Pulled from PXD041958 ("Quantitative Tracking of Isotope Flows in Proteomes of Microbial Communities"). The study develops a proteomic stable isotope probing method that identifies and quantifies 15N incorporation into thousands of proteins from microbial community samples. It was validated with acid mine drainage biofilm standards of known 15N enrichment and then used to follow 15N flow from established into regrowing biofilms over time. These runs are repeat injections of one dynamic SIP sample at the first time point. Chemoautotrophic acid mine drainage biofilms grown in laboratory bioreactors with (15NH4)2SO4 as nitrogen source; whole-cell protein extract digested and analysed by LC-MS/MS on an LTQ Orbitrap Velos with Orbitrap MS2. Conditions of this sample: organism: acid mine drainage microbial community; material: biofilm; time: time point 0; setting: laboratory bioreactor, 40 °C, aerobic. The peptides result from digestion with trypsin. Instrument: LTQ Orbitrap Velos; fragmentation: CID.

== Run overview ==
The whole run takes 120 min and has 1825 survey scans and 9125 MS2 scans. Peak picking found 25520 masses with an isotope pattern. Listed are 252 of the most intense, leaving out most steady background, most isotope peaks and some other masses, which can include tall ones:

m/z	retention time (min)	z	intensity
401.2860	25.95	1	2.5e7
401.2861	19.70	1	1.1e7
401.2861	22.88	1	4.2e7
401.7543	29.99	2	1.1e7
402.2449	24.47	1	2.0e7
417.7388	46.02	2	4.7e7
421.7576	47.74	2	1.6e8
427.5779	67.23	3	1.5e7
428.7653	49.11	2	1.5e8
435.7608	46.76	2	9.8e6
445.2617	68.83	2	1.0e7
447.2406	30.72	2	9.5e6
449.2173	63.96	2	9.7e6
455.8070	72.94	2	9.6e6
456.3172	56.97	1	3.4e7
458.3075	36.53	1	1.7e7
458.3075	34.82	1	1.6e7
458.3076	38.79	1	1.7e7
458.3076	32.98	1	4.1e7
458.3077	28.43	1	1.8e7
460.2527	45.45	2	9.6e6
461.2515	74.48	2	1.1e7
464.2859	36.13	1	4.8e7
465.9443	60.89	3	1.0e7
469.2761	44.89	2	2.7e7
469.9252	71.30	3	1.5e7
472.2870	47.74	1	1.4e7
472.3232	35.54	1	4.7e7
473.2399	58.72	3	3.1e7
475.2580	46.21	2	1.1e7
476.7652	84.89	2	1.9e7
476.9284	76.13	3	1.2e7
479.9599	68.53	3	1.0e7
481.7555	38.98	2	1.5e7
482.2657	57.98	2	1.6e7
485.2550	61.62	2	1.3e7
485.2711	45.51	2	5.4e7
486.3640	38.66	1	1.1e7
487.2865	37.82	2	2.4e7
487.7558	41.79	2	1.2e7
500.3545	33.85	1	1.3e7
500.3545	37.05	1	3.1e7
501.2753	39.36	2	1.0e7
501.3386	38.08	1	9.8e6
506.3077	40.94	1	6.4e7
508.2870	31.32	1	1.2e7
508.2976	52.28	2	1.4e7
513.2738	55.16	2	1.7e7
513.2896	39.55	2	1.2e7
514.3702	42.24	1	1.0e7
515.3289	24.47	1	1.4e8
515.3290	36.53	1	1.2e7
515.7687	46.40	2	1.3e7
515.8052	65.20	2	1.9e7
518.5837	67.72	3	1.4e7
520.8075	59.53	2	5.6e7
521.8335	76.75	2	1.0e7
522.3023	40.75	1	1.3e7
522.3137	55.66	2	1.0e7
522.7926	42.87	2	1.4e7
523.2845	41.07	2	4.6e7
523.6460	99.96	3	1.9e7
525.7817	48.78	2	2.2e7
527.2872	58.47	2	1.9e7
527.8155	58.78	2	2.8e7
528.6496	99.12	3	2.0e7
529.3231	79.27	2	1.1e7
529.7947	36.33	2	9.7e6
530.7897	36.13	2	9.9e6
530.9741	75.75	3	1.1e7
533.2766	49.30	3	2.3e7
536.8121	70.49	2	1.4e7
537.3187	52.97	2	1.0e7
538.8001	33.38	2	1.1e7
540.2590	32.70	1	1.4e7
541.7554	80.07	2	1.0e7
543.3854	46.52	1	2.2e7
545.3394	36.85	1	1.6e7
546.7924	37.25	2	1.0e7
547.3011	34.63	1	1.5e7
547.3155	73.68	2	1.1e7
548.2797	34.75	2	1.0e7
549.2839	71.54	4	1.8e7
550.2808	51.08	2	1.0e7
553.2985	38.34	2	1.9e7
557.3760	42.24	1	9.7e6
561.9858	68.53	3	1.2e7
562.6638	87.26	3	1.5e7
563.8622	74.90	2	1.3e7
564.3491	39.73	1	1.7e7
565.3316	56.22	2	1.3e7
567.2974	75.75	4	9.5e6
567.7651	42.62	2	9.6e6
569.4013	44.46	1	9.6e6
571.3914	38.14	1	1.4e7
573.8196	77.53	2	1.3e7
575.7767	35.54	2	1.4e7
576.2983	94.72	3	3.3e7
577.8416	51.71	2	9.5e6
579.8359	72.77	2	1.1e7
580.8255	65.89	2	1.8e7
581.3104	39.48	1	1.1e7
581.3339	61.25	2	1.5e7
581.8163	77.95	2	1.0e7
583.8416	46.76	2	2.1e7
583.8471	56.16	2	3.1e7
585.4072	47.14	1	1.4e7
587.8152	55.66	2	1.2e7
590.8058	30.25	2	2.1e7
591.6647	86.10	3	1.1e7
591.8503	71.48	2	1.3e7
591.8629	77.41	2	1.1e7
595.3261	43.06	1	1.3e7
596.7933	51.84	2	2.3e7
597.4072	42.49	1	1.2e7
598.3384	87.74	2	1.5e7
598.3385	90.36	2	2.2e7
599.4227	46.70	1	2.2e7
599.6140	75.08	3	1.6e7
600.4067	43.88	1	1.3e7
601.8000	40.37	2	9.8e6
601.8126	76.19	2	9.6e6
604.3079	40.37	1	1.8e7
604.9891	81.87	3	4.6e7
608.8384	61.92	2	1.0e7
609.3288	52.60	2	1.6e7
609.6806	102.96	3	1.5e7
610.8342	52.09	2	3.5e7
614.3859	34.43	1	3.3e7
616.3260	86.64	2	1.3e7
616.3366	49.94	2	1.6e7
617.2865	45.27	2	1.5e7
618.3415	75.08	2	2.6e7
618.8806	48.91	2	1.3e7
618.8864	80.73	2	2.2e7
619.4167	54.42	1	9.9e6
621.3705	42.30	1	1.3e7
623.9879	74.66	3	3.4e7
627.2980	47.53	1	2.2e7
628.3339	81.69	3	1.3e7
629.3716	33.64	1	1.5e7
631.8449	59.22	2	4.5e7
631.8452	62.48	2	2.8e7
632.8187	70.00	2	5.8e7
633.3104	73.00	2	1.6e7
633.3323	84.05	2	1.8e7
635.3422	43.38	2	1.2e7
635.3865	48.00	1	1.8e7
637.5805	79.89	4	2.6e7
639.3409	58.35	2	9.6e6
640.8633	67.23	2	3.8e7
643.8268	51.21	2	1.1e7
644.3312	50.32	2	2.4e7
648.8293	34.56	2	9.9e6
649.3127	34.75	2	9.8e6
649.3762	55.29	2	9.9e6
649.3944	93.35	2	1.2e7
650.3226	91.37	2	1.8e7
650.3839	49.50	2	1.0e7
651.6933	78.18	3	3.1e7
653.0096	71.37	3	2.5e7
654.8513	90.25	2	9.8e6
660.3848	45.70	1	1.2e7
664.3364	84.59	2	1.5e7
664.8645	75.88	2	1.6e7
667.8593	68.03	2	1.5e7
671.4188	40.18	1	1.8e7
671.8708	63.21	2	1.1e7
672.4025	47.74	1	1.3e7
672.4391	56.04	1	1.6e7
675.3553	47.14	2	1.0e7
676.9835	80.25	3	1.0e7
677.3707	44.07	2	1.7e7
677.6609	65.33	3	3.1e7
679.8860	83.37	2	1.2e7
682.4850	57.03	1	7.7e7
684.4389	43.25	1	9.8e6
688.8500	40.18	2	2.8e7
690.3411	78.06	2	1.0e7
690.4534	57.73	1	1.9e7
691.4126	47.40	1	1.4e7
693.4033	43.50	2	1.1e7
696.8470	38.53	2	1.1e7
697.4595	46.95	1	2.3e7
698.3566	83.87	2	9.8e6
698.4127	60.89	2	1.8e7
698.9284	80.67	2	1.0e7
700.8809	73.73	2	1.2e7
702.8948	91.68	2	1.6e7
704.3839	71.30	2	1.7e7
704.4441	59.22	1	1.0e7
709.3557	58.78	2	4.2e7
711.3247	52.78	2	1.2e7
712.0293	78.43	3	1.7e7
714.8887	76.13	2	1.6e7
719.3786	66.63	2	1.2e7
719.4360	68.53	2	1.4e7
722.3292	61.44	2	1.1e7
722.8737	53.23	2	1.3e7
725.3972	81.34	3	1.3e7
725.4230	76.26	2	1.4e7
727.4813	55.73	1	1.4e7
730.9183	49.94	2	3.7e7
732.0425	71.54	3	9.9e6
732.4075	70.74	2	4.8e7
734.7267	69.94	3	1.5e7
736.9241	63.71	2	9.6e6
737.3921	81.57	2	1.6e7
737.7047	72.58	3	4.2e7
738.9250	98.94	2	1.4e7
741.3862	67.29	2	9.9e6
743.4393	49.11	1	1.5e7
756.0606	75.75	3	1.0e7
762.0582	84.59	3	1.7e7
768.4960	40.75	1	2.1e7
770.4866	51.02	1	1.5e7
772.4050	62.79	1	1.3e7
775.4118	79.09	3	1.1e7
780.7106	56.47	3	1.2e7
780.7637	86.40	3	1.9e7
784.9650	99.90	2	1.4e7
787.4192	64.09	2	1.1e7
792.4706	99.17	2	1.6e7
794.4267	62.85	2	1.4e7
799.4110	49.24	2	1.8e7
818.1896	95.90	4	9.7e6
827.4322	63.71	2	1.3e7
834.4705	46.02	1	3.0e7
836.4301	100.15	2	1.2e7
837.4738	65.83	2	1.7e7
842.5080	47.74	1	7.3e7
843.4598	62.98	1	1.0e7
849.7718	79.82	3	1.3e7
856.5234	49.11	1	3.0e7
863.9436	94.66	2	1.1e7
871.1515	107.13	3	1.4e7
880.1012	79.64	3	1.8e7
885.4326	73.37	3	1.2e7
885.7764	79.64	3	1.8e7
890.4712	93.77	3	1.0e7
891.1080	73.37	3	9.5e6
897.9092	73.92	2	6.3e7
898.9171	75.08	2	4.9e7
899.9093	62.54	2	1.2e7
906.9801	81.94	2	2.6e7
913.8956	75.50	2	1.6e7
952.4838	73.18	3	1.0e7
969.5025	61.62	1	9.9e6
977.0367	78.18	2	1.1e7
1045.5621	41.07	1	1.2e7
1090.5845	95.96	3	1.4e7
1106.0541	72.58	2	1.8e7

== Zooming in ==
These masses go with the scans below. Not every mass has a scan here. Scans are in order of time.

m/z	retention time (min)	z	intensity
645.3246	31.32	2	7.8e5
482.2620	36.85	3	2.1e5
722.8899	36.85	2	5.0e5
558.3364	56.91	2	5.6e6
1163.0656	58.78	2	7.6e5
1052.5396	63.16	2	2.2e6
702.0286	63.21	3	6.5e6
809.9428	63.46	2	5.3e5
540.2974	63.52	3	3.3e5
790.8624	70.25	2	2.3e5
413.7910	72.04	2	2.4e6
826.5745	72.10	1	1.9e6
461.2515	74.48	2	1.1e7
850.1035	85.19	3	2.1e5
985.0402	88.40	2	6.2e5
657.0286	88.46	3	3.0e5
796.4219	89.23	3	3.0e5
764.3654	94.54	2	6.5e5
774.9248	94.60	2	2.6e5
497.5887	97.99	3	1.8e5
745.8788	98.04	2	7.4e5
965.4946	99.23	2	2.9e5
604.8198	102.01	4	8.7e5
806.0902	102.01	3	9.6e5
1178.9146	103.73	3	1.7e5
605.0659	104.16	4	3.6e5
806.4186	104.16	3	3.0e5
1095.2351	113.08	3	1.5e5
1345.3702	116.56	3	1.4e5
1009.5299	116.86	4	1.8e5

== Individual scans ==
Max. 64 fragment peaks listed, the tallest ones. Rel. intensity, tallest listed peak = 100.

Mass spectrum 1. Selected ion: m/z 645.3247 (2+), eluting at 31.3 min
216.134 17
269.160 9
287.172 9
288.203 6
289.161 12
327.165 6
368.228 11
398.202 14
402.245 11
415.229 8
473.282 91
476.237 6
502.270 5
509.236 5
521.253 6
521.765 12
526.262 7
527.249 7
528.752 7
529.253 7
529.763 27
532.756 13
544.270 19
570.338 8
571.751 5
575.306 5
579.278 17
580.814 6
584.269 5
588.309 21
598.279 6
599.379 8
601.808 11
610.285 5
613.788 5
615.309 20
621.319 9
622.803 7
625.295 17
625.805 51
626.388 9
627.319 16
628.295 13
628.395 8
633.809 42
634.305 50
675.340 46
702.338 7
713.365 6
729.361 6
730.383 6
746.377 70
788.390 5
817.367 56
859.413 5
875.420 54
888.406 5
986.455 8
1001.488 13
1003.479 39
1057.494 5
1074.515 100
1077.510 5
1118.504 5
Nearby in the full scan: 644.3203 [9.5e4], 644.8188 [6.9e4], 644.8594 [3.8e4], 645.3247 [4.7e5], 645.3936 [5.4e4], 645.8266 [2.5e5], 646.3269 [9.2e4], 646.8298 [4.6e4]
Peaks accounted for: 289.161 [y2 +NR]; 402.245 [y3 +I]; 473.282 [y4 +A]; 588.309 [y5 +D]; 675.340 [y6 +S]; 746.377 [y7 +A]; 875.420 [y8 +E]; 1003.479 [y9 +Q]; 1074.515 [y10 +A]; 601.808 [y11^2 +K]; 216.134 [b2 +SK]; 287.172 [b3 +A]; 415.229 [b4 +Q]; 544.270 [b5 +E]; 615.309 [b6 +A]; 702.338 [b7 +S]; 817.367 [b8 +D]; 888.406 [b9 +A]; 1001.488 [b10 +I]; 986.455 [y9-NH3]; 1057.494 [y10-NH3]; 528.752 [y10-H2O^2]; 529.253 [y10-NH3^2]; 269.160 [b3-H2O]; 398.202 [b4-NH3]; 526.262 [b5-H2O]; 527.249 [b5-NH3]; 598.279 [b6-NH3]
Sequence: SKAQEASDAINR
Certainty: secure, 99%

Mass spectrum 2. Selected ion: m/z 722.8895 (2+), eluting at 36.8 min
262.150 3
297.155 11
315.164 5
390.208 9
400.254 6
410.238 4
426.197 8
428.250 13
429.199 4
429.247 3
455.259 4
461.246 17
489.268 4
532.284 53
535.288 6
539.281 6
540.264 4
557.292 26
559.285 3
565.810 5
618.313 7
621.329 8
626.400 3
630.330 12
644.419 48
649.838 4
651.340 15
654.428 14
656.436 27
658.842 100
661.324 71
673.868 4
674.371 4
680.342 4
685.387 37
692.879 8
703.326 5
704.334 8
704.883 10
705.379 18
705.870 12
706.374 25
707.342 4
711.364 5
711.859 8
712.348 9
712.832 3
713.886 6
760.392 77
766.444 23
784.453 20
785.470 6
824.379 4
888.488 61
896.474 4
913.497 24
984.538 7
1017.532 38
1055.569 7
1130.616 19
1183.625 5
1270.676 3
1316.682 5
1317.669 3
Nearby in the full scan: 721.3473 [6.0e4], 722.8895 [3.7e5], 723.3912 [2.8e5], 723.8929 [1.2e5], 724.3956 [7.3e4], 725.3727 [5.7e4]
Peaks accounted for: 262.150 [y2 +SR]; 390.208 [y3 +Q]; 461.246 [y4 +A]; 532.284 [y5 +A]; 661.324 [y6 +Q(+0.98)]; 760.392 [y7 +V]; 888.488 [y8 +K]; 1017.532 [y9 +E]; 1130.616 [y10 +I]; 565.810 [y10^2]; 630.330 [y11^2 +E]; 1316.682 [y12 +G]; 658.842 [y12^2]; 315.164 [b3 +KGE]; 428.250 [b4 +I]; 557.292 [b5 +E]; 685.387 [b6 +K]; 784.453 [b7 +V]; 913.497 [b8 +Q(+0.98)]; 984.538 [b9 +A]; 1055.569 [b10 +A]; 1183.625 [b11 +Q]; 621.329 [y11-H2O^2]; 649.838 [y12-H2O^2]; 297.155 [b3-H2O]; 410.238 [b4-H2O]; 539.281 [b5-H2O]; 540.264 [b5-NH3]; 766.444 [b7-H2O]; 896.474 [b8-NH3]; 400.254 [a4]; 713.886 [prec-H2O^2]; 429.199 [int GEIE]
Sequence: KGEIEKVQ(+0.98)AAQSR
Certainty: secure, 99%

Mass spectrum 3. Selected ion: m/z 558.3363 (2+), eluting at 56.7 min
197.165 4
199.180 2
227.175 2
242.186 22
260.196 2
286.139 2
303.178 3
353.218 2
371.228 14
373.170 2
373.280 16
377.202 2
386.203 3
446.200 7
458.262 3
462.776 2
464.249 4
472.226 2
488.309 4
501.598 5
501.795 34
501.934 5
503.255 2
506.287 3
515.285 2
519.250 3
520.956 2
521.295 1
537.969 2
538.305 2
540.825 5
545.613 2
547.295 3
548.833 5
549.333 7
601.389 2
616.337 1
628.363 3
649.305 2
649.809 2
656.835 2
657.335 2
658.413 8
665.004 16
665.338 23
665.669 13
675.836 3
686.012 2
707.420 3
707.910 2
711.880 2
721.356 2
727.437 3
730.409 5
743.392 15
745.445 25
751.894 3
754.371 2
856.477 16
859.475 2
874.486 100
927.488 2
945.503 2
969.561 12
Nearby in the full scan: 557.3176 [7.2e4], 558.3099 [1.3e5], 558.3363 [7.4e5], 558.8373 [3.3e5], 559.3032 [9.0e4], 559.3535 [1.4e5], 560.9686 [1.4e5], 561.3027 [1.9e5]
Peaks accounted for: 260.196 [y2 +IK]; 373.280 [y3 +L]; 488.309 [y4 +D]; 601.389 [y5 +L]; 658.413 [y6 +G]; 745.445 [y7 +S]; 874.486 [y8 +E]; 501.795 [y9^2 +K]; 242.186 [b2 +IK]; 371.228 [b3 +E]; 458.262 [b4 +S]; 515.285 [b5 +G]; 628.363 [b6 +L]; 743.392 [b7 +D]; 856.477 [b8 +L]; 969.561 [b9 +I]; 727.437 [y7-H2O]; 353.218 [b3-H2O]; 549.333 [prec-H2O^2]; 199.180 [int LI-CO]; 227.175 [int LI]; 286.139 [int GLD]; 373.170 [int SGLD]
Sequence: IKESGLDLIK
Certainty: uncertain, 50%
Other contenders: IKESGIDIIK, uncertain, 50%

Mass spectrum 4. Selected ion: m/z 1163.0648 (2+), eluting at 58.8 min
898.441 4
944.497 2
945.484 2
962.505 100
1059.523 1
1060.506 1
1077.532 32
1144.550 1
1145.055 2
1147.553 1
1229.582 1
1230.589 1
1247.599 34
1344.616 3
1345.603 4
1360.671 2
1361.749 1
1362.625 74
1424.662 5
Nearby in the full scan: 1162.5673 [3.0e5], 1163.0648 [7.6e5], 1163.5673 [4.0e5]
Peaks accounted for: 962.505 [y9]; 1077.532 [y10 +D]; 1247.599 [b12]; 1362.625 [b13 +D]; 944.497 [y9-H2O]; 945.484 [y9-NH3]; 1059.523 [y10-H2O]; 1060.506 [y10-NH3]; 1229.582 [b12-H2O]; 1344.616 [b13-H2O]; 1345.603 [b13-NH3]; 1230.589 [b12-H2O+i]
Sequence: LSSGYRVNSPADDPAGYAISQR selected as M+1
Certainty: uncertain, 60%
Other contenders: none of these, uncertain, 40%

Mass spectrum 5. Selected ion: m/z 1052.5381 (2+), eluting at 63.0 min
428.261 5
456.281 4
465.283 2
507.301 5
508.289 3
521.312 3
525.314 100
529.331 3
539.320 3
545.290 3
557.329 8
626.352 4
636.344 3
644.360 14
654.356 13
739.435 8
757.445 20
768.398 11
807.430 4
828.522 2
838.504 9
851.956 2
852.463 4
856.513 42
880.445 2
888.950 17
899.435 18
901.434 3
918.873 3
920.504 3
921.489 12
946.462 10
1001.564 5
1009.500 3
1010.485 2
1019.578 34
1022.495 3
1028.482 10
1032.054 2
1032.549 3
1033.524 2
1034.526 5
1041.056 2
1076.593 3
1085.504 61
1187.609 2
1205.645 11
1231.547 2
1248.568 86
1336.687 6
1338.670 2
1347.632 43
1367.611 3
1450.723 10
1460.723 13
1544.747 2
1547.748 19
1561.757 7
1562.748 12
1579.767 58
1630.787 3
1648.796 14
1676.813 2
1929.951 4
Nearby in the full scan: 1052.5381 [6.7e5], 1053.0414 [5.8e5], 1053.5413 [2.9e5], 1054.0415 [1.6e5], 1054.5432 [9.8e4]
Peaks accounted for: 428.261 [y4]; 525.314 [y5 +P]; 654.356 [y6 +E]; 768.398 [y7 +N]; 899.435 [y8 +M]; 1028.482 [y9 +Q(+0.98)]; 1085.504 [y10 +G]; 1248.568 [y11 +Y]; 1347.632 [y12 +V]; 1460.723 [y13 +L]; 1547.748 [y14 +S]; 1648.796 [y15 +T]; 888.950 [y16^2 +K]; 946.462 [y17^2 +D]; 456.281 [b4]; 557.329 [b5 +T]; 644.360 [b6 +S]; 757.445 [b7 +L]; 856.513 [b8 +V]; 1019.578 [b9 +Y]; 1076.593 [b10 +G]; 1205.645 [b11 +Q(+0.98)]; 1336.687 [b12 +M]; 1450.723 [b13 +N]; 1579.767 [b14 +E]; 1676.813 [b15 +P]; 1929.951 [b18 +PGV]; 508.289 [y5-NH3]; 636.344 [y6-H2O]; 1231.547 [y11-NH3]; 1630.787 [y15-H2O]; 880.445 [y16-NH3^2]; 539.320 [b5-H2O]; 626.352 [b6-H2O]; 739.435 [b7-H2O]; 838.504 [b8-H2O]; 1001.564 [b9-H2O]; 1561.757 [b14-H2O]; 1562.748 [b14-NH3]; 529.331 [a5]; 828.522 [a8]
Sequence: VIDKTSLVYGQ(+0.98)MNEPPGVR
Certainty: secure, 99%

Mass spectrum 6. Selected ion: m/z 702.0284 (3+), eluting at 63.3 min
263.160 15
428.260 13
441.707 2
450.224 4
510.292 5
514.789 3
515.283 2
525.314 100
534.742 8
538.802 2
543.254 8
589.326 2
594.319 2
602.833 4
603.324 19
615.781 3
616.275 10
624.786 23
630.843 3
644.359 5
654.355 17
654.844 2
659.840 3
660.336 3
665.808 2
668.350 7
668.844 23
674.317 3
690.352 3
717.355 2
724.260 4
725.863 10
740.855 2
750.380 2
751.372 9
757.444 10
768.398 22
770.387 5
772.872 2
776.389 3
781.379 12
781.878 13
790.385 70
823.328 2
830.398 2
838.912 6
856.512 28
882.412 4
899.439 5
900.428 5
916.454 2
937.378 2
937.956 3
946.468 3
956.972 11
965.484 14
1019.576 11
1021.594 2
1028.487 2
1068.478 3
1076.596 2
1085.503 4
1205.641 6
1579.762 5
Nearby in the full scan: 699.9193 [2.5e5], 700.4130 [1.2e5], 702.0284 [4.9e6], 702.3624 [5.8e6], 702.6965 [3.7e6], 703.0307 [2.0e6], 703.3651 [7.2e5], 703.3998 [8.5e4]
Same neutral mass as scan 5, in a different charge state and at about the same time. Shared peaks include scan 5's y4, y5, y6, y7, y8, y9, y10 and y17^2.
Peaks accounted for: 428.260 [y4]; 525.314 [y5 +P]; 263.160 [y5^2]; 654.355 [y6 +E]; 768.398 [y7 +N]; 899.439 [y8 +M]; 450.224 [y8^2]; 1028.487 [y9 +Q(+0.98)]; 1085.503 [y10 +G]; 543.254 [y10^2]; 624.786 [y11^2 +Y]; 674.317 [y12^2 +V]; 946.468 [y17^2]; 644.359 [b6]; 757.444 [b7 +L]; 856.512 [b8 +V]; 1019.576 [b9 +Y]; 510.292 [b9^2]; 1076.596 [b10 +G]; 538.802 [b10^2]; 1205.641 [b11 +Q(+0.98)]; 603.324 [b11^2]; 668.844 [b12^2 +M]; 725.863 [b13^2 +N]; 1579.762 [b14 +E]; 790.385 [b14^2]; 838.912 [b15^2 +P]; 965.484 [b18^2 +PGV]; 751.372 [y7-NH3]; 882.412 [y8-NH3]; 441.707 [y8-NH3^2]; 1068.478 [y10-NH3]; 534.742 [y10-NH3^2]; 615.781 [y11-H2O^2]; 616.275 [y11-NH3^2]; 665.808 [y12-NH3^2]; 937.956 [y17-NH3^2]; 594.319 [b11-H2O^2]; 659.840 [b12-H2O^2]; 660.336 [b12-NH3^2]; 717.355 [b13-NH3^2]; 781.379 [b14-H2O^2]; 781.878 [b14-NH3^2]; 830.398 [b15-NH3^2]; 956.972 [b18-NH3^2]
Sequence: VIDKTSLVYGQ(+0.98)MNEPPGVR
Certainty: secure, 99%

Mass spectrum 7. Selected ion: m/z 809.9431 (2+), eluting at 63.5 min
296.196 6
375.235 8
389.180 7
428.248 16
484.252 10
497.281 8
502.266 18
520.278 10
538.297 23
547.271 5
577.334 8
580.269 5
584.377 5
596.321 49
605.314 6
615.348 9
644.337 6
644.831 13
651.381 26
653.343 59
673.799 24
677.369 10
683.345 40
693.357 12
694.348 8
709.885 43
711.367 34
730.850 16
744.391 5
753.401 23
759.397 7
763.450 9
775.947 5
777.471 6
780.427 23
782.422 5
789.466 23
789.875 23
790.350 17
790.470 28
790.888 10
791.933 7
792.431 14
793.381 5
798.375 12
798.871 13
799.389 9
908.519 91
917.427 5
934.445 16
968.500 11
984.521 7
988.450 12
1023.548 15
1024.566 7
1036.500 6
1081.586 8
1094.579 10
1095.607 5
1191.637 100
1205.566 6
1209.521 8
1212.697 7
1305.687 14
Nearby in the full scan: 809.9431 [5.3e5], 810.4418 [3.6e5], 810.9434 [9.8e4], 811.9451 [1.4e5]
Peaks accounted for: 375.235 [y3 +ISR]; 538.297 [y4 +Y]; 651.381 [y5 +L]; 780.427 [y6 +E]; 908.519 [y7 +K]; 1023.548 [y8 +D]; 1094.579 [y9 +A]; 1191.637 [y10 +P]; 596.321 [y10^2]; 1305.687 [y11 +N]; 653.343 [y11^2]; 709.885 [y12^2 +I]; 753.401 [y13^2 +S]; 428.248 [b4]; 711.367 [b7 +PAD]; 968.500 [b9 +KE]; 1081.586 [b10 +L]; 644.337 [y11-H2O^2]; 644.831 [y11-NH3^2]; 744.391 [y13-H2O^2]; 296.196 [b3-H2O]; 693.357 [b7-H2O]
Sequence: LSINPADKELYISR
Certainty: secure, 99%

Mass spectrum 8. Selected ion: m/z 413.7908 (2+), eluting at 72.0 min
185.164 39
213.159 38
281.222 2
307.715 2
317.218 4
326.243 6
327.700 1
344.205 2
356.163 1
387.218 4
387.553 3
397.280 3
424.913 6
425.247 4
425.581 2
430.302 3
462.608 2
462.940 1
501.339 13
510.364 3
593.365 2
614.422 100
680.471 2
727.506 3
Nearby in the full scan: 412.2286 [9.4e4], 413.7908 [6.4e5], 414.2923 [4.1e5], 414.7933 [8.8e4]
Peaks accounted for: 317.218 [y3 +GLK]; 430.302 [y4 +L]; 501.339 [y5 +A]; 614.422 [y6 +I]; 307.715 [y6^2]; 727.506 [y7 +L]; 213.159 [b2 +VL]; 326.243 [b3 +I]; 397.280 [b4 +A]; 510.364 [b5 +L]; 680.471 [b7 +GL]; 185.164 [a2]
Sequence: VLIALGLK
Certainty: secure, 99%

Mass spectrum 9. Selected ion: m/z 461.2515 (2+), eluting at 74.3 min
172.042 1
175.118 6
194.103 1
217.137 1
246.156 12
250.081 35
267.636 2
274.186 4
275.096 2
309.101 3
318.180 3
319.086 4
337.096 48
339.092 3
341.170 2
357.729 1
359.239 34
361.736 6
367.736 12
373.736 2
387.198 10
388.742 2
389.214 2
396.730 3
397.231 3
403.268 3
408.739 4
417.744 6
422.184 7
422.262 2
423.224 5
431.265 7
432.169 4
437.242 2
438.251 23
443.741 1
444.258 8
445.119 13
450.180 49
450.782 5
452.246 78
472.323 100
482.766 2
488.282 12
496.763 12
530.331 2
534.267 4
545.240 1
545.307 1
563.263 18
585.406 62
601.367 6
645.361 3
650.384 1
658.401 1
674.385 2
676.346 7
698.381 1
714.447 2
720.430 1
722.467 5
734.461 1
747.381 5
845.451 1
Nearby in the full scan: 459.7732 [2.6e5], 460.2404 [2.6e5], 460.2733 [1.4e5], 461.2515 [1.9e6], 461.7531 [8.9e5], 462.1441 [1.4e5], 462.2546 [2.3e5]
Peaks accounted for: no ion series assigned
Sequence: none found

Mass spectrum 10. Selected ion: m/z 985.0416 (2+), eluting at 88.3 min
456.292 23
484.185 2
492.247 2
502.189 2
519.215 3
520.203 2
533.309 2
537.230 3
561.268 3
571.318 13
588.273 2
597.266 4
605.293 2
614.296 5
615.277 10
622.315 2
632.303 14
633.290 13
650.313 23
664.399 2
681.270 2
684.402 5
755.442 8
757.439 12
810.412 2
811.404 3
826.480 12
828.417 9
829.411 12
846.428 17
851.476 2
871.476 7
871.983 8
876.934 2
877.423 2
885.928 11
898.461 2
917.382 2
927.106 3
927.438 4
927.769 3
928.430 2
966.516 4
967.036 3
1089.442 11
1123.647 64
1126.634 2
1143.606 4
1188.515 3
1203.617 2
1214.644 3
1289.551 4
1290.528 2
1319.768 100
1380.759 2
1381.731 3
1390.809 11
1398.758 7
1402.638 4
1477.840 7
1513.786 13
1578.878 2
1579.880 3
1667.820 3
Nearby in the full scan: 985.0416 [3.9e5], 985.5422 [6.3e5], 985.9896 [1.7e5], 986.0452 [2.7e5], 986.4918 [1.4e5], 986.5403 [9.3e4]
Peaks accounted for: 456.292 [y4]; 571.318 [y5 +D]; 684.402 [y6 +L]; 755.442 [y7 +A]; 826.480 [y8 +A]; 1123.647 [y11 +PSI]; 1319.768 [y13 +PV]; 1390.809 [y14 +A]; 1477.840 [y15 +S]; 1578.878 [y16 +T]; 871.476 [y17^2 +Y]; 492.247 [b4]; 650.313 [b6 +SA]; 846.428 [b8 +PV]; 1143.606 [b11 +PSI]; 1214.644 [b12 +A]; 1398.758 [b14 +AL]; 1513.786 [b15 +D]; 561.268 [b5-H2O]; 632.303 [b6-H2O]; 633.290 [b6-NH3]; 828.417 [b8-H2O]; 829.411 [b8-NH3]; 1380.759 [b14-H2O]; 1381.731 [b14-NH3]; 622.315 [a6]; 871.983 [y17^2+i]; 1579.880 [y16+i]
Sequence: INYTSAPVPSIAALDPALR
Certainty: secure, 99%

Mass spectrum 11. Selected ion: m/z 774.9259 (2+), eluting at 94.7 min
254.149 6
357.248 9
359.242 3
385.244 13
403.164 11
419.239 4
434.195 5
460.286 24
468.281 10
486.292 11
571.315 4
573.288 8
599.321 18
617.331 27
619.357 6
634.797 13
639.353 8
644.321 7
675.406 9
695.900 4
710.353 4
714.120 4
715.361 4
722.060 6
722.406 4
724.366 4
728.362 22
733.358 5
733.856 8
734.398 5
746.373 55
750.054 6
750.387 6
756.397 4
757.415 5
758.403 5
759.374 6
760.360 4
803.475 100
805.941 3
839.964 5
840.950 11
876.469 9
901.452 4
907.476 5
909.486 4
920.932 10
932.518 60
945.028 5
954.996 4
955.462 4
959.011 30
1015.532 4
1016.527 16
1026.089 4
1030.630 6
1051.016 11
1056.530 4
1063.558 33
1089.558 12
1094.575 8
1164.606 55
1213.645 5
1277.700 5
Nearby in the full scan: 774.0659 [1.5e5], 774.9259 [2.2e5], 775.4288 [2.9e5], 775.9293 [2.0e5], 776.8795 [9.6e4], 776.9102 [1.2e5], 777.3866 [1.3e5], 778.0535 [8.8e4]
Peaks accounted for: 359.242 [y3 +ALR]; 460.286 [y4 +T]; 803.475 [y7 +PFV]; 932.518 [y8 +E]; 1063.558 [y9 +M]; 1164.606 [y10 +T]; 1277.700 [y11 +I]; 639.353 [y11^2]; 385.244 [b4]; 486.292 [b5 +T]; 617.331 [b6 +M]; 746.373 [b7 +E]; 1089.558 [b10 +PFV]; 254.149 [b3-H2O]; 468.281 [b5-H2O]; 599.321 [b6-H2O]; 728.362 [b7-H2O]; 357.248 [a4]
Sequence: ASLITMEPFVTALR
Certainty: secure, 99%

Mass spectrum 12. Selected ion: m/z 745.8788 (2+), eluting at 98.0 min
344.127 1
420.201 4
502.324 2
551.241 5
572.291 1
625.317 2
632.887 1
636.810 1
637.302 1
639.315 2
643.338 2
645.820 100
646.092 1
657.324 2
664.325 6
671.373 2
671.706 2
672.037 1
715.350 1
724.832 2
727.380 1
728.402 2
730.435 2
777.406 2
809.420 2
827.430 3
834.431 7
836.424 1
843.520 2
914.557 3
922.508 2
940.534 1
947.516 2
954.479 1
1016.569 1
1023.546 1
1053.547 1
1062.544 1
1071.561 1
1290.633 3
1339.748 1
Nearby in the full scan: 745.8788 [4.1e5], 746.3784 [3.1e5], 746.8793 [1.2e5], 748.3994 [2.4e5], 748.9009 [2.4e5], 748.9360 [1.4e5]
Peaks accounted for: 420.201 [y3 +NMR]; 551.241 [y4 +M]; 664.325 [y5 +I]; 777.406 [y6 +I]; 834.431 [y7 +G]; 947.516 [y8 +I]; 1062.544 [y9 +D]; 1290.633 [y11 +PM]; 645.820 [y11^2]; 657.324 [b6]; 827.430 [b8 +GI]; 1071.561 [b10 +IM]; 636.810 [y11-H2O^2]; 637.302 [y11-NH3^2]; 639.315 [b6-H2O]; 809.420 [b8-H2O]; 922.508 [b9-H2O]; 1053.547 [b10-H2O]; 344.127 [int PMD]
Sequence: SIPMDIGIIMNMR
Certainty: secure, 99%

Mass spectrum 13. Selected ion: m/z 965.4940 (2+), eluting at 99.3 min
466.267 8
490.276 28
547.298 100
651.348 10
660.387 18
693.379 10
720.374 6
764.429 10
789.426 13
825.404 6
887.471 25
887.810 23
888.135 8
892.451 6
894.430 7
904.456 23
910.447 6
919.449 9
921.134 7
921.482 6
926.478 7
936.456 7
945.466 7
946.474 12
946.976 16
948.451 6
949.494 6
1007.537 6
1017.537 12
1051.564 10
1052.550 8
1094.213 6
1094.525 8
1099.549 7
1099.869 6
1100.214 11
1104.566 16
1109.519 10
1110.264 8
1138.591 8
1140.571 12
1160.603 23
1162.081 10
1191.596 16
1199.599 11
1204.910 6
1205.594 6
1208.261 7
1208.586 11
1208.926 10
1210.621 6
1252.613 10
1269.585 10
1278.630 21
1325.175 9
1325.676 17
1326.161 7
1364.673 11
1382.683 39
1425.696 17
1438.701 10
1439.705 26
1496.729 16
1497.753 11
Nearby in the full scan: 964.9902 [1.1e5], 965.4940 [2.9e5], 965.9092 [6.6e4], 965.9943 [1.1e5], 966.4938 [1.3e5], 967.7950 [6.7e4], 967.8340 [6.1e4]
Peaks accounted for: 490.276 [y4]; 547.298 [y5 +G]; 660.387 [y6 +I]; 789.426 [y7 +Q(+0.98)]; 904.456 [y8 +D]; 1017.537 [y9 +L]; 1104.566 [y10 +S]; 1191.596 [y11 +S]; 1278.630 [y12 +S]; 1425.696 [y13 +F]; 1496.729 [y14 +A]; 651.348 [b6]; 825.404 [b8 +SS]; 1269.585 [b12]; 1382.683 [b13 +I]; 1439.705 [b14 +G]; 720.374 [b7-H2O]; 894.430 [b9-H2O]; 1364.673 [b13-H2O]
Sequence: YGLVAFSSSLDQ(+0.98)IGPFAR selected as M+1
Certainty: favoured, 65%
Other contenders: none of these, outside chance, 35%

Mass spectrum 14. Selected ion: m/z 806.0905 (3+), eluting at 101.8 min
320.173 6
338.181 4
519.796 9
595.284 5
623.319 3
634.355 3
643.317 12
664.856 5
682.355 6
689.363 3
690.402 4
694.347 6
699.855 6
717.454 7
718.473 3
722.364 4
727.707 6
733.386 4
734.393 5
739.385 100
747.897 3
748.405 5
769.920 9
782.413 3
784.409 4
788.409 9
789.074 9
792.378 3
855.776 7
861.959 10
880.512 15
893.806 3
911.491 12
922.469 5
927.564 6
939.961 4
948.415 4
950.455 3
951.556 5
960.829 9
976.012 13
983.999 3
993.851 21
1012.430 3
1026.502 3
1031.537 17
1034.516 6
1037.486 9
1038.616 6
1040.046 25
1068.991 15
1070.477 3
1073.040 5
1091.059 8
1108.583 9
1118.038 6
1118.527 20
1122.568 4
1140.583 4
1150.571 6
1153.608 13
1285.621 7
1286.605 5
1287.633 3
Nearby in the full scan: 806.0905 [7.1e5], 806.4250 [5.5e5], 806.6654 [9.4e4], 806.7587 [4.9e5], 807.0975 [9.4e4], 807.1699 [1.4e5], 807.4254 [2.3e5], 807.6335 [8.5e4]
Peaks accounted for: 717.454 [y6]; 880.512 [y7 +Y]; 951.556 [y8 +A]; 519.796 [y9^2 +S]; 1153.608 [y10 +D]; 690.402 [y12^2 +LL]; 747.897 [y13^2 +D]; 861.959 [y15^2 +LD]; 911.491 [y16^2 +V]; 976.012 [y17^2 +E]; 1040.046 [y18^2 +Q]; 1108.583 [y19^2 +H]; 338.181 [b3 +SIH]; 595.284 [b5 +QE]; 694.347 [b6 +V]; 922.469 [b8 +LD]; 1037.486 [b9 +D]; 1150.571 [b10 +L]; 739.385 [y13-NH3^2]; 1031.537 [y18-NH3^2]; 320.173 [b3-H2O]; 623.319 [b11-H2O^2]; 748.405 [y13^2+i]
Sequence: SIHQEVLDDLLDSAYSEIIKK
Certainty: secure, 99%

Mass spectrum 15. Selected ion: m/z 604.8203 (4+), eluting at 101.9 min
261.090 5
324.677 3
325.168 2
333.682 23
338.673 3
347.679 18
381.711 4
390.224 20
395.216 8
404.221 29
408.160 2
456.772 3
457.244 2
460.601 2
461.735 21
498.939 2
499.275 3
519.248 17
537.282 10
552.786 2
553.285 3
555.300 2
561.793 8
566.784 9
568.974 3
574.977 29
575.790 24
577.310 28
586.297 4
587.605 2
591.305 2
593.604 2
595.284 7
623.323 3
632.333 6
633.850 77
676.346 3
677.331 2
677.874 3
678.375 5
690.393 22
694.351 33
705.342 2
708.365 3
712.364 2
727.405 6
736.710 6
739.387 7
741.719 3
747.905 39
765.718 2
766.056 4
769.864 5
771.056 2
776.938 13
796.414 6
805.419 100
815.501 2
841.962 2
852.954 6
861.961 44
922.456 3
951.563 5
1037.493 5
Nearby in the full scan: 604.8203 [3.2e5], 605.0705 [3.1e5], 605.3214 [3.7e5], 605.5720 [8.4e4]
The same neutral mass as scan 14, at another charge and at about the same time. The peaks in common include scan 14's b5, b6, b8, b9, y12^2, y13^2 and y15^2.
Peaks accounted for: 577.310 [y10^2]; 633.850 [y11^2 +L]; 690.393 [y12^2 +L]; 460.601 [y12^3]; 747.905 [y13^2 +D]; 498.939 [y13^3]; 805.419 [y14^2 +D]; 537.282 [y14^3]; 861.961 [y15^2 +L]; 574.977 [y15^3]; 739.387 [y19^3]; 595.284 [b5]; 694.351 [b6 +V]; 347.679 [b6^2]; 404.221 [b7^2 +L]; 922.456 [b8 +D]; 461.735 [b8^2]; 1037.493 [b9 +D]; 519.248 [b9^2]; 575.790 [b10^2 +L]; 632.333 [b11^2 +L]; 796.414 [y14-H2O^2]; 852.954 [y15-H2O^2]; 676.346 [b6-H2O]; 677.331 [b6-NH3]; 338.673 [b6-H2O^2]; 395.216 [b7-H2O^2]; 566.784 [b10-H2O^2]; 623.323 [b11-H2O^2]; 499.275 [y13^3+i]
Sequence: SIHQEVLDDLLDSAYSEIIKK
Certainty: probable, 90%

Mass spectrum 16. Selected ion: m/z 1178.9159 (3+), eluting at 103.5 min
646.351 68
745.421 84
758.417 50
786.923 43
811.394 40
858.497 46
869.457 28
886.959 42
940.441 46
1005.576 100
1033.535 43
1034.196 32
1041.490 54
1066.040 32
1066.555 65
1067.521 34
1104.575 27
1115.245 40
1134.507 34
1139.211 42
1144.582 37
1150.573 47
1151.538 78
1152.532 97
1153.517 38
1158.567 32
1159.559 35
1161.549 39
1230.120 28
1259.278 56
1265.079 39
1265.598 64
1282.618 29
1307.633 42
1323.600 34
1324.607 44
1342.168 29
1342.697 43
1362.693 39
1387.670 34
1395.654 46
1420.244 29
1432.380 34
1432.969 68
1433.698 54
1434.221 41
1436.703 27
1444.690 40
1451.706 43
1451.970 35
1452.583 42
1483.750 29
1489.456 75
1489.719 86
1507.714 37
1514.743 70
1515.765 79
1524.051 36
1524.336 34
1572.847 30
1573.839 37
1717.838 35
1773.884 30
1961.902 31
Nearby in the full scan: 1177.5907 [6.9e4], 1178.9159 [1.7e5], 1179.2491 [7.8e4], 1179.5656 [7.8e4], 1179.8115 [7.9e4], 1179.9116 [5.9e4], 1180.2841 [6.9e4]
Peaks accounted for: 646.351 [y6]; 745.421 [y7 +V]; 858.497 [y8 +I]; 1005.576 [y9 +F]; 758.417 [y14^2]; 1572.847 [y15 +G]; 786.923 [y15^2]; 886.959 [y17^2 +AE]; 1342.168 [y25^2]; 1961.902 [b18]; 1151.538 [b22^2]; 1265.079 [b24^2 +NI]; 1444.690 [b27^2 +FIV]; 1573.839 [y15+i]
Sequence: MAGYDEAILLDHEGFVAEGPGENIFIVSDGVLR selected as M+1
Certainty: probable, 90%

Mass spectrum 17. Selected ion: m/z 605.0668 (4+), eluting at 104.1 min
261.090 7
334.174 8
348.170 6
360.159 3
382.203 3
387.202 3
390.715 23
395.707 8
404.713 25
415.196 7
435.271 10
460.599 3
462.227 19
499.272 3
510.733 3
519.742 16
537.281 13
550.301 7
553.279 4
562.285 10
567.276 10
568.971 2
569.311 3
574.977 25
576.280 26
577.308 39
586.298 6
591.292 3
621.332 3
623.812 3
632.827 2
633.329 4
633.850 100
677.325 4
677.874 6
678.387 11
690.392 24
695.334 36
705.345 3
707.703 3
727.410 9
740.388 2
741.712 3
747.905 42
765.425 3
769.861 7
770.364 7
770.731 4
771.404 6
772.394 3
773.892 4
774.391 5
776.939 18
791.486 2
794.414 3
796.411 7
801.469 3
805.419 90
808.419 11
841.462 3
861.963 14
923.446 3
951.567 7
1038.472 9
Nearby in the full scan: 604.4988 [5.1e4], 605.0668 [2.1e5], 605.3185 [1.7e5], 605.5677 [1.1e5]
Relative to scan 15, the neutral mass is about 0.99 Da heavier. The peaks in common include that scan's y11^2, y12^2, y12^3, y13^2, y14^2, y14^3, y15^2 and y15^3. Shifted by that mass, divided by the ion's charge: that scan's b6 to 695.334, b6^2 to 348.170, b7^2 to 404.713, b8 to 923.446, b8^2 to 462.227.
Peaks accounted for: 577.308 [y10^2]; 633.850 [y11^2 +L]; 690.392 [y12^2 +L]; 460.599 [y12^3]; 747.905 [y13^2 +D]; 805.419 [y14^2 +D]; 537.281 [y14^3]; 861.963 [y15^2 +L]; 574.977 [y15^3]; 695.334 [b6]; 348.170 [b6^2]; 808.419 [b7 +L]; 404.713 [b7^2]; 923.446 [b8 +D]; 462.227 [b8^2]; 1038.472 [b9 +D]; 519.742 [b9^2]; 576.280 [b10^2 +L]; 632.827 [b11^2 +L]; 796.411 [y14-H2O^2]; 677.325 [b6-H2O]; 395.707 [b7-H2O^2]; 510.733 [b9-H2O^2]; 567.276 [b10-H2O^2]; 623.812 [b11-H2O^2]; 633.329 [b11^2+i]
Sequence: SIHQ(+0.98)EVLDDLLDSAYSEIIKK
Certainty: probable, 85%
Other contenders: none of these, outside chance, 15%

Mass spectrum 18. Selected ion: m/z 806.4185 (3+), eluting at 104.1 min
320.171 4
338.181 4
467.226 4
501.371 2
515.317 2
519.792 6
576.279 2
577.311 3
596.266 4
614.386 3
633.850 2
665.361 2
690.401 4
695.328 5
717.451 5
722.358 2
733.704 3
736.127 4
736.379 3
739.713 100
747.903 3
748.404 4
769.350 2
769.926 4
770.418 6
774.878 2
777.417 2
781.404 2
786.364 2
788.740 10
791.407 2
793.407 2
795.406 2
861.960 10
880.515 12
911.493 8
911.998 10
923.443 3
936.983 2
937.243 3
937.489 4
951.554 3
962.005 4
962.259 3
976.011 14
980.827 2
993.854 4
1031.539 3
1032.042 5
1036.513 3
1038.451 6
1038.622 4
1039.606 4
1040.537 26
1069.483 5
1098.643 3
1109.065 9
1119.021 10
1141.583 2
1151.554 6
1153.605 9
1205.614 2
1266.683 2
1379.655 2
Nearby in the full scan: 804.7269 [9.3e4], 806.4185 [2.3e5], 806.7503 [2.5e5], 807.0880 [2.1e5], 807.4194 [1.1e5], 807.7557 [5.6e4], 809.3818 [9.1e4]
The same neutral mass as scan 17, in a different charge state and at about the same time. Shared peaks include scan 17's b6, b8, b10^2, y10^2, y11^2, y12^2, y13^2 and y15^2.
Peaks accounted for: 501.371 [y4]; 717.451 [y6 +SE]; 880.515 [y7 +Y]; 951.554 [y8 +A]; 519.792 [y9^2 +S]; 1153.605 [y10 +D]; 577.311 [y10^2]; 1266.683 [y11 +L]; 633.850 [y11^2]; 690.401 [y12^2 +L]; 747.903 [y13^2 +D]; 861.960 [y15^2 +LD]; 911.493 [y16^2 +V]; 976.011 [y17^2 +E]; 1040.537 [y18^2 +Q(+0.98)]; 1109.065 [y19^2 +H]; 739.713 [y19^3]; 338.181 [b3 +SIH]; 467.226 [b4 +Q(+0.98)]; 596.266 [b5 +E]; 695.328 [b6 +V]; 923.443 [b8 +LD]; 1151.554 [b10 +DL]; 576.279 [b10^2]; 1379.655 [b12 +LD]; 1031.539 [y18-H2O^2]; 1032.042 [y18-NH3^2]; 320.171 [b3-H2O]; 791.407 [b7-NH3]; 748.404 [y13^2+i]; 911.998 [y16^2+i]
Sequence: SIHQ(+0.98)EVLDDLLDSAYSEIIKK
Certainty: secure, 99%

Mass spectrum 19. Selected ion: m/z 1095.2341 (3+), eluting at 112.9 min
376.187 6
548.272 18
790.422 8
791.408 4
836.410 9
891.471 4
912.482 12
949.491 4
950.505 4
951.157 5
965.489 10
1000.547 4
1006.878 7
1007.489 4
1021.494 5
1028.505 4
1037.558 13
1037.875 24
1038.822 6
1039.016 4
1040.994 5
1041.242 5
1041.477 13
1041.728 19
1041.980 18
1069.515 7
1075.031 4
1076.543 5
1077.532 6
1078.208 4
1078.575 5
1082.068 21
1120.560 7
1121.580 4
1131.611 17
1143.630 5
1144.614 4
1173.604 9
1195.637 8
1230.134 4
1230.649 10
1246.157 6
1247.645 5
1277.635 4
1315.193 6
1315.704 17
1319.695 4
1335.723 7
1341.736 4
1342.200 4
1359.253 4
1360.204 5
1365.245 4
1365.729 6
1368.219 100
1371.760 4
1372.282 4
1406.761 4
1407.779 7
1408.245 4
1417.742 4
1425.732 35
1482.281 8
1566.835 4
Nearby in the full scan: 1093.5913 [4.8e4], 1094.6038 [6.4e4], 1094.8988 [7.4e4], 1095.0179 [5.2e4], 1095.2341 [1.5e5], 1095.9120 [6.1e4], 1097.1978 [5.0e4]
Peaks accounted for: 965.489 [y9]; 1082.068 [y20^2]; 1131.611 [y21^2 +V]; 1195.637 [y22^2 +Q]; 1246.157 [y23^2 +T]; 1319.695 [y24^2 +F]; 1368.219 [y25^2 +P]; 1425.732 [y26^2 +D]; 1482.281 [y27^2 +L]; 548.272 [b5]; 1021.494 [b9]; 1120.560 [b10 +V]; 1315.193 [b24^2]; 1408.245 [b26^2 +GE]; 1417.742 [y13-H2O]; 376.187 [int FLD]; 1315.704 [b24^2+i]
Sequence: TAFLDPFTQVPTLSLICNIKDPITGESYAK selected as M+1
Certainty: probable, 90%

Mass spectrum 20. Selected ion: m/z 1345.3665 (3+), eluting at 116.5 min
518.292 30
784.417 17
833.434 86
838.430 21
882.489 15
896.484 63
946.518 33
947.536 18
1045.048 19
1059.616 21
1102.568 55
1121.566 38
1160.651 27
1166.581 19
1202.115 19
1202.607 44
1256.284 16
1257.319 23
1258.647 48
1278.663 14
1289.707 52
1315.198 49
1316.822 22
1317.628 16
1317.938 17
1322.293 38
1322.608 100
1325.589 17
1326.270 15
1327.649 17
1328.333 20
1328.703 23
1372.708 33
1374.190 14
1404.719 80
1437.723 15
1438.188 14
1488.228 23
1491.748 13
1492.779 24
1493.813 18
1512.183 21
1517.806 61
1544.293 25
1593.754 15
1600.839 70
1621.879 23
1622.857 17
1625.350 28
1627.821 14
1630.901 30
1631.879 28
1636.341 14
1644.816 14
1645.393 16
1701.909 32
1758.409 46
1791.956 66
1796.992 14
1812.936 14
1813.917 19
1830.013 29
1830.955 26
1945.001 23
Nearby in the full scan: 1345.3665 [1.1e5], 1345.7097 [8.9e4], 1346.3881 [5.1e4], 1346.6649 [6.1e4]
Peaks accounted for: 518.292 [y5]; 833.434 [y8 +SLD]; 946.518 [y9 +I]; 1059.616 [y10 +L]; 1160.651 [y11 +T]; 1289.707 [y12 +E]; 1404.719 [y13 +D]; 1517.806 [y14 +I]; 1630.901 [y15 +L]; 1701.909 [y16 +A]; 1830.013 [y17 +Q]; 1945.001 [y18 +D]; 1121.566 [y21^2 +PAE]; 1491.748 [y28^2]; 1625.350 [y31^2 +GPI]; 1278.663 [y36^3]; 784.417 [b7]; 1621.879 [b15]; 1791.956 [b17 +GL]; 896.484 [b17^2]; 1045.048 [b20^2 +PAE]; 1102.568 [b21^2 +D]; 1166.581 [b22^2 +Q]; 1202.115 [b23^2 +A]; 1258.647 [b24^2 +L]; 1315.198 [b25^2 +I]; 1372.708 [b26^2 +D]; 1544.293 [b29^2 +ETL]; 1600.839 [b30^2 +I]; 1758.409 [b33^2 +SLD]; 1812.936 [y17-NH3]; 1202.607 [b23^2+i]
Sequence: KAIENVEGPIRDAVEGLPAEDQALIDETLISLDGSLNK selected as M+1
Certainty: probable, 90%

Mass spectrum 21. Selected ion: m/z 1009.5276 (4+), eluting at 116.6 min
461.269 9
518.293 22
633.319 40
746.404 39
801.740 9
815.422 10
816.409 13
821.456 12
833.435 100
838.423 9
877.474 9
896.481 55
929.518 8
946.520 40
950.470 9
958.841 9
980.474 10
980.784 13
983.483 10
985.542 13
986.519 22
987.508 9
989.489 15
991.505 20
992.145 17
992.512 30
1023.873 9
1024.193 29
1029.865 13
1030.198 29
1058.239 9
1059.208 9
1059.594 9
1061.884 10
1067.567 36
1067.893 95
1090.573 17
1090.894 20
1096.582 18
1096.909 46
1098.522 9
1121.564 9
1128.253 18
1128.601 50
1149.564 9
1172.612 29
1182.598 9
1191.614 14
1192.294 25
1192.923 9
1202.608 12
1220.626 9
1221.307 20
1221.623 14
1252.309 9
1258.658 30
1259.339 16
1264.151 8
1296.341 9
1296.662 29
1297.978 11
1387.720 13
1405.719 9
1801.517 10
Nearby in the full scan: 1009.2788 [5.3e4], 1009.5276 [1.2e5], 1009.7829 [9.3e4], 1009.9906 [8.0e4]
Peaks accounted for: 461.269 [y4]; 518.293 [y5 +G]; 633.319 [y6 +D]; 746.404 [y7 +L]; 833.435 [y8 +S]; 946.520 [y9 +I]; 1059.594 [y10 +L]; 1121.564 [y21^2]; 896.481 [b17^2]; 801.740 [b23^3]; 1258.658 [b24^2 +L]; 1029.865 [b29^3]; 1067.567 [b30^3 +I]; 1096.582 [b31^3 +S]; 1172.612 [b33^3 +LD]; 1191.614 [b34^3 +G]; 1220.626 [b35^3 +S]; 1296.341 [b37^3 +LN]; 815.422 [y8-H2O]; 816.409 [y8-NH3]; 1030.198 [b29^3+i]; 1067.893 [b30^3+i]; 1096.909 [b31^3+i]
Sequence: KAIENVEGPIRDAVEGLPAEDQALIDETLISLDGSLNK selected as M+2
Certainty: probable, 85%
Other contenders: none of these, outside chance, 15%

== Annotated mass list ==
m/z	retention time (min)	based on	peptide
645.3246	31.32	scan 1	SKAQEASDAINR
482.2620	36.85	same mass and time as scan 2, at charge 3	KGEIEKVQ(+0.98)AAQSR
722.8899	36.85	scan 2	KGEIEKVQ(+0.98)AAQSR
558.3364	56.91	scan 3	IKESGLDLIK (I or L uncertain)
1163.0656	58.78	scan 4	LSSGYRVNSPADDPAGYAISQR selected as M+1 (uncertain)
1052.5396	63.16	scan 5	VIDKTSLVYGQ(+0.98)MNEPPGVR
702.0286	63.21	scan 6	VIDKTSLVYGQ(+0.98)MNEPPGVR
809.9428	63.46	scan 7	LSINPADKELYISR
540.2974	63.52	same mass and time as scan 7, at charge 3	LSINPADKELYISR
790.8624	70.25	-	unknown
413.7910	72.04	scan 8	VLIALGLK
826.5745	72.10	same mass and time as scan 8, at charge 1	VLIALGLK
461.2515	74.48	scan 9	unknown
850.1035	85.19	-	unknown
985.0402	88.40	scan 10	INYTSAPVPSIAALDPALR
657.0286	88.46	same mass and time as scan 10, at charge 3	INYTSAPVPSIAALDPALR
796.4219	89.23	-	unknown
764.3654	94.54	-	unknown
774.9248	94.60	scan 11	ASLITMEPFVTALR
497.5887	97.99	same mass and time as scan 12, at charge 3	SIPMDIGIIMNMR
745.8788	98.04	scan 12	SIPMDIGIIMNMR
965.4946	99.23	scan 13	YGLVAFSSSLDQ(+0.98)IGPFAR selected as M+1 (uncertain)
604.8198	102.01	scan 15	SIHQEVLDDLLDSAYSEIIKK
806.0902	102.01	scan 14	SIHQEVLDDLLDSAYSEIIKK
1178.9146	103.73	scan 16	MAGYDEAILLDHEGFVAEGPGENIFIVSDGVLR selected as M+1
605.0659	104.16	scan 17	SIHQ(+0.98)EVLDDLLDSAYSEIIKK
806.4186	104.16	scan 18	SIHQ(+0.98)EVLDDLLDSAYSEIIKK
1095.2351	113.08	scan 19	TAFLDPFTQVPTLSLICNIKDPITGESYAK selected as M+1
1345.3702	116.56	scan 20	KAIENVEGPIRDAVEGLPAEDQALIDETLISLDGSLNK selected as M+1
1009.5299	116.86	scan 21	KAIENVEGPIRDAVEGLPAEDQALIDETLISLDGSLNK selected as M+2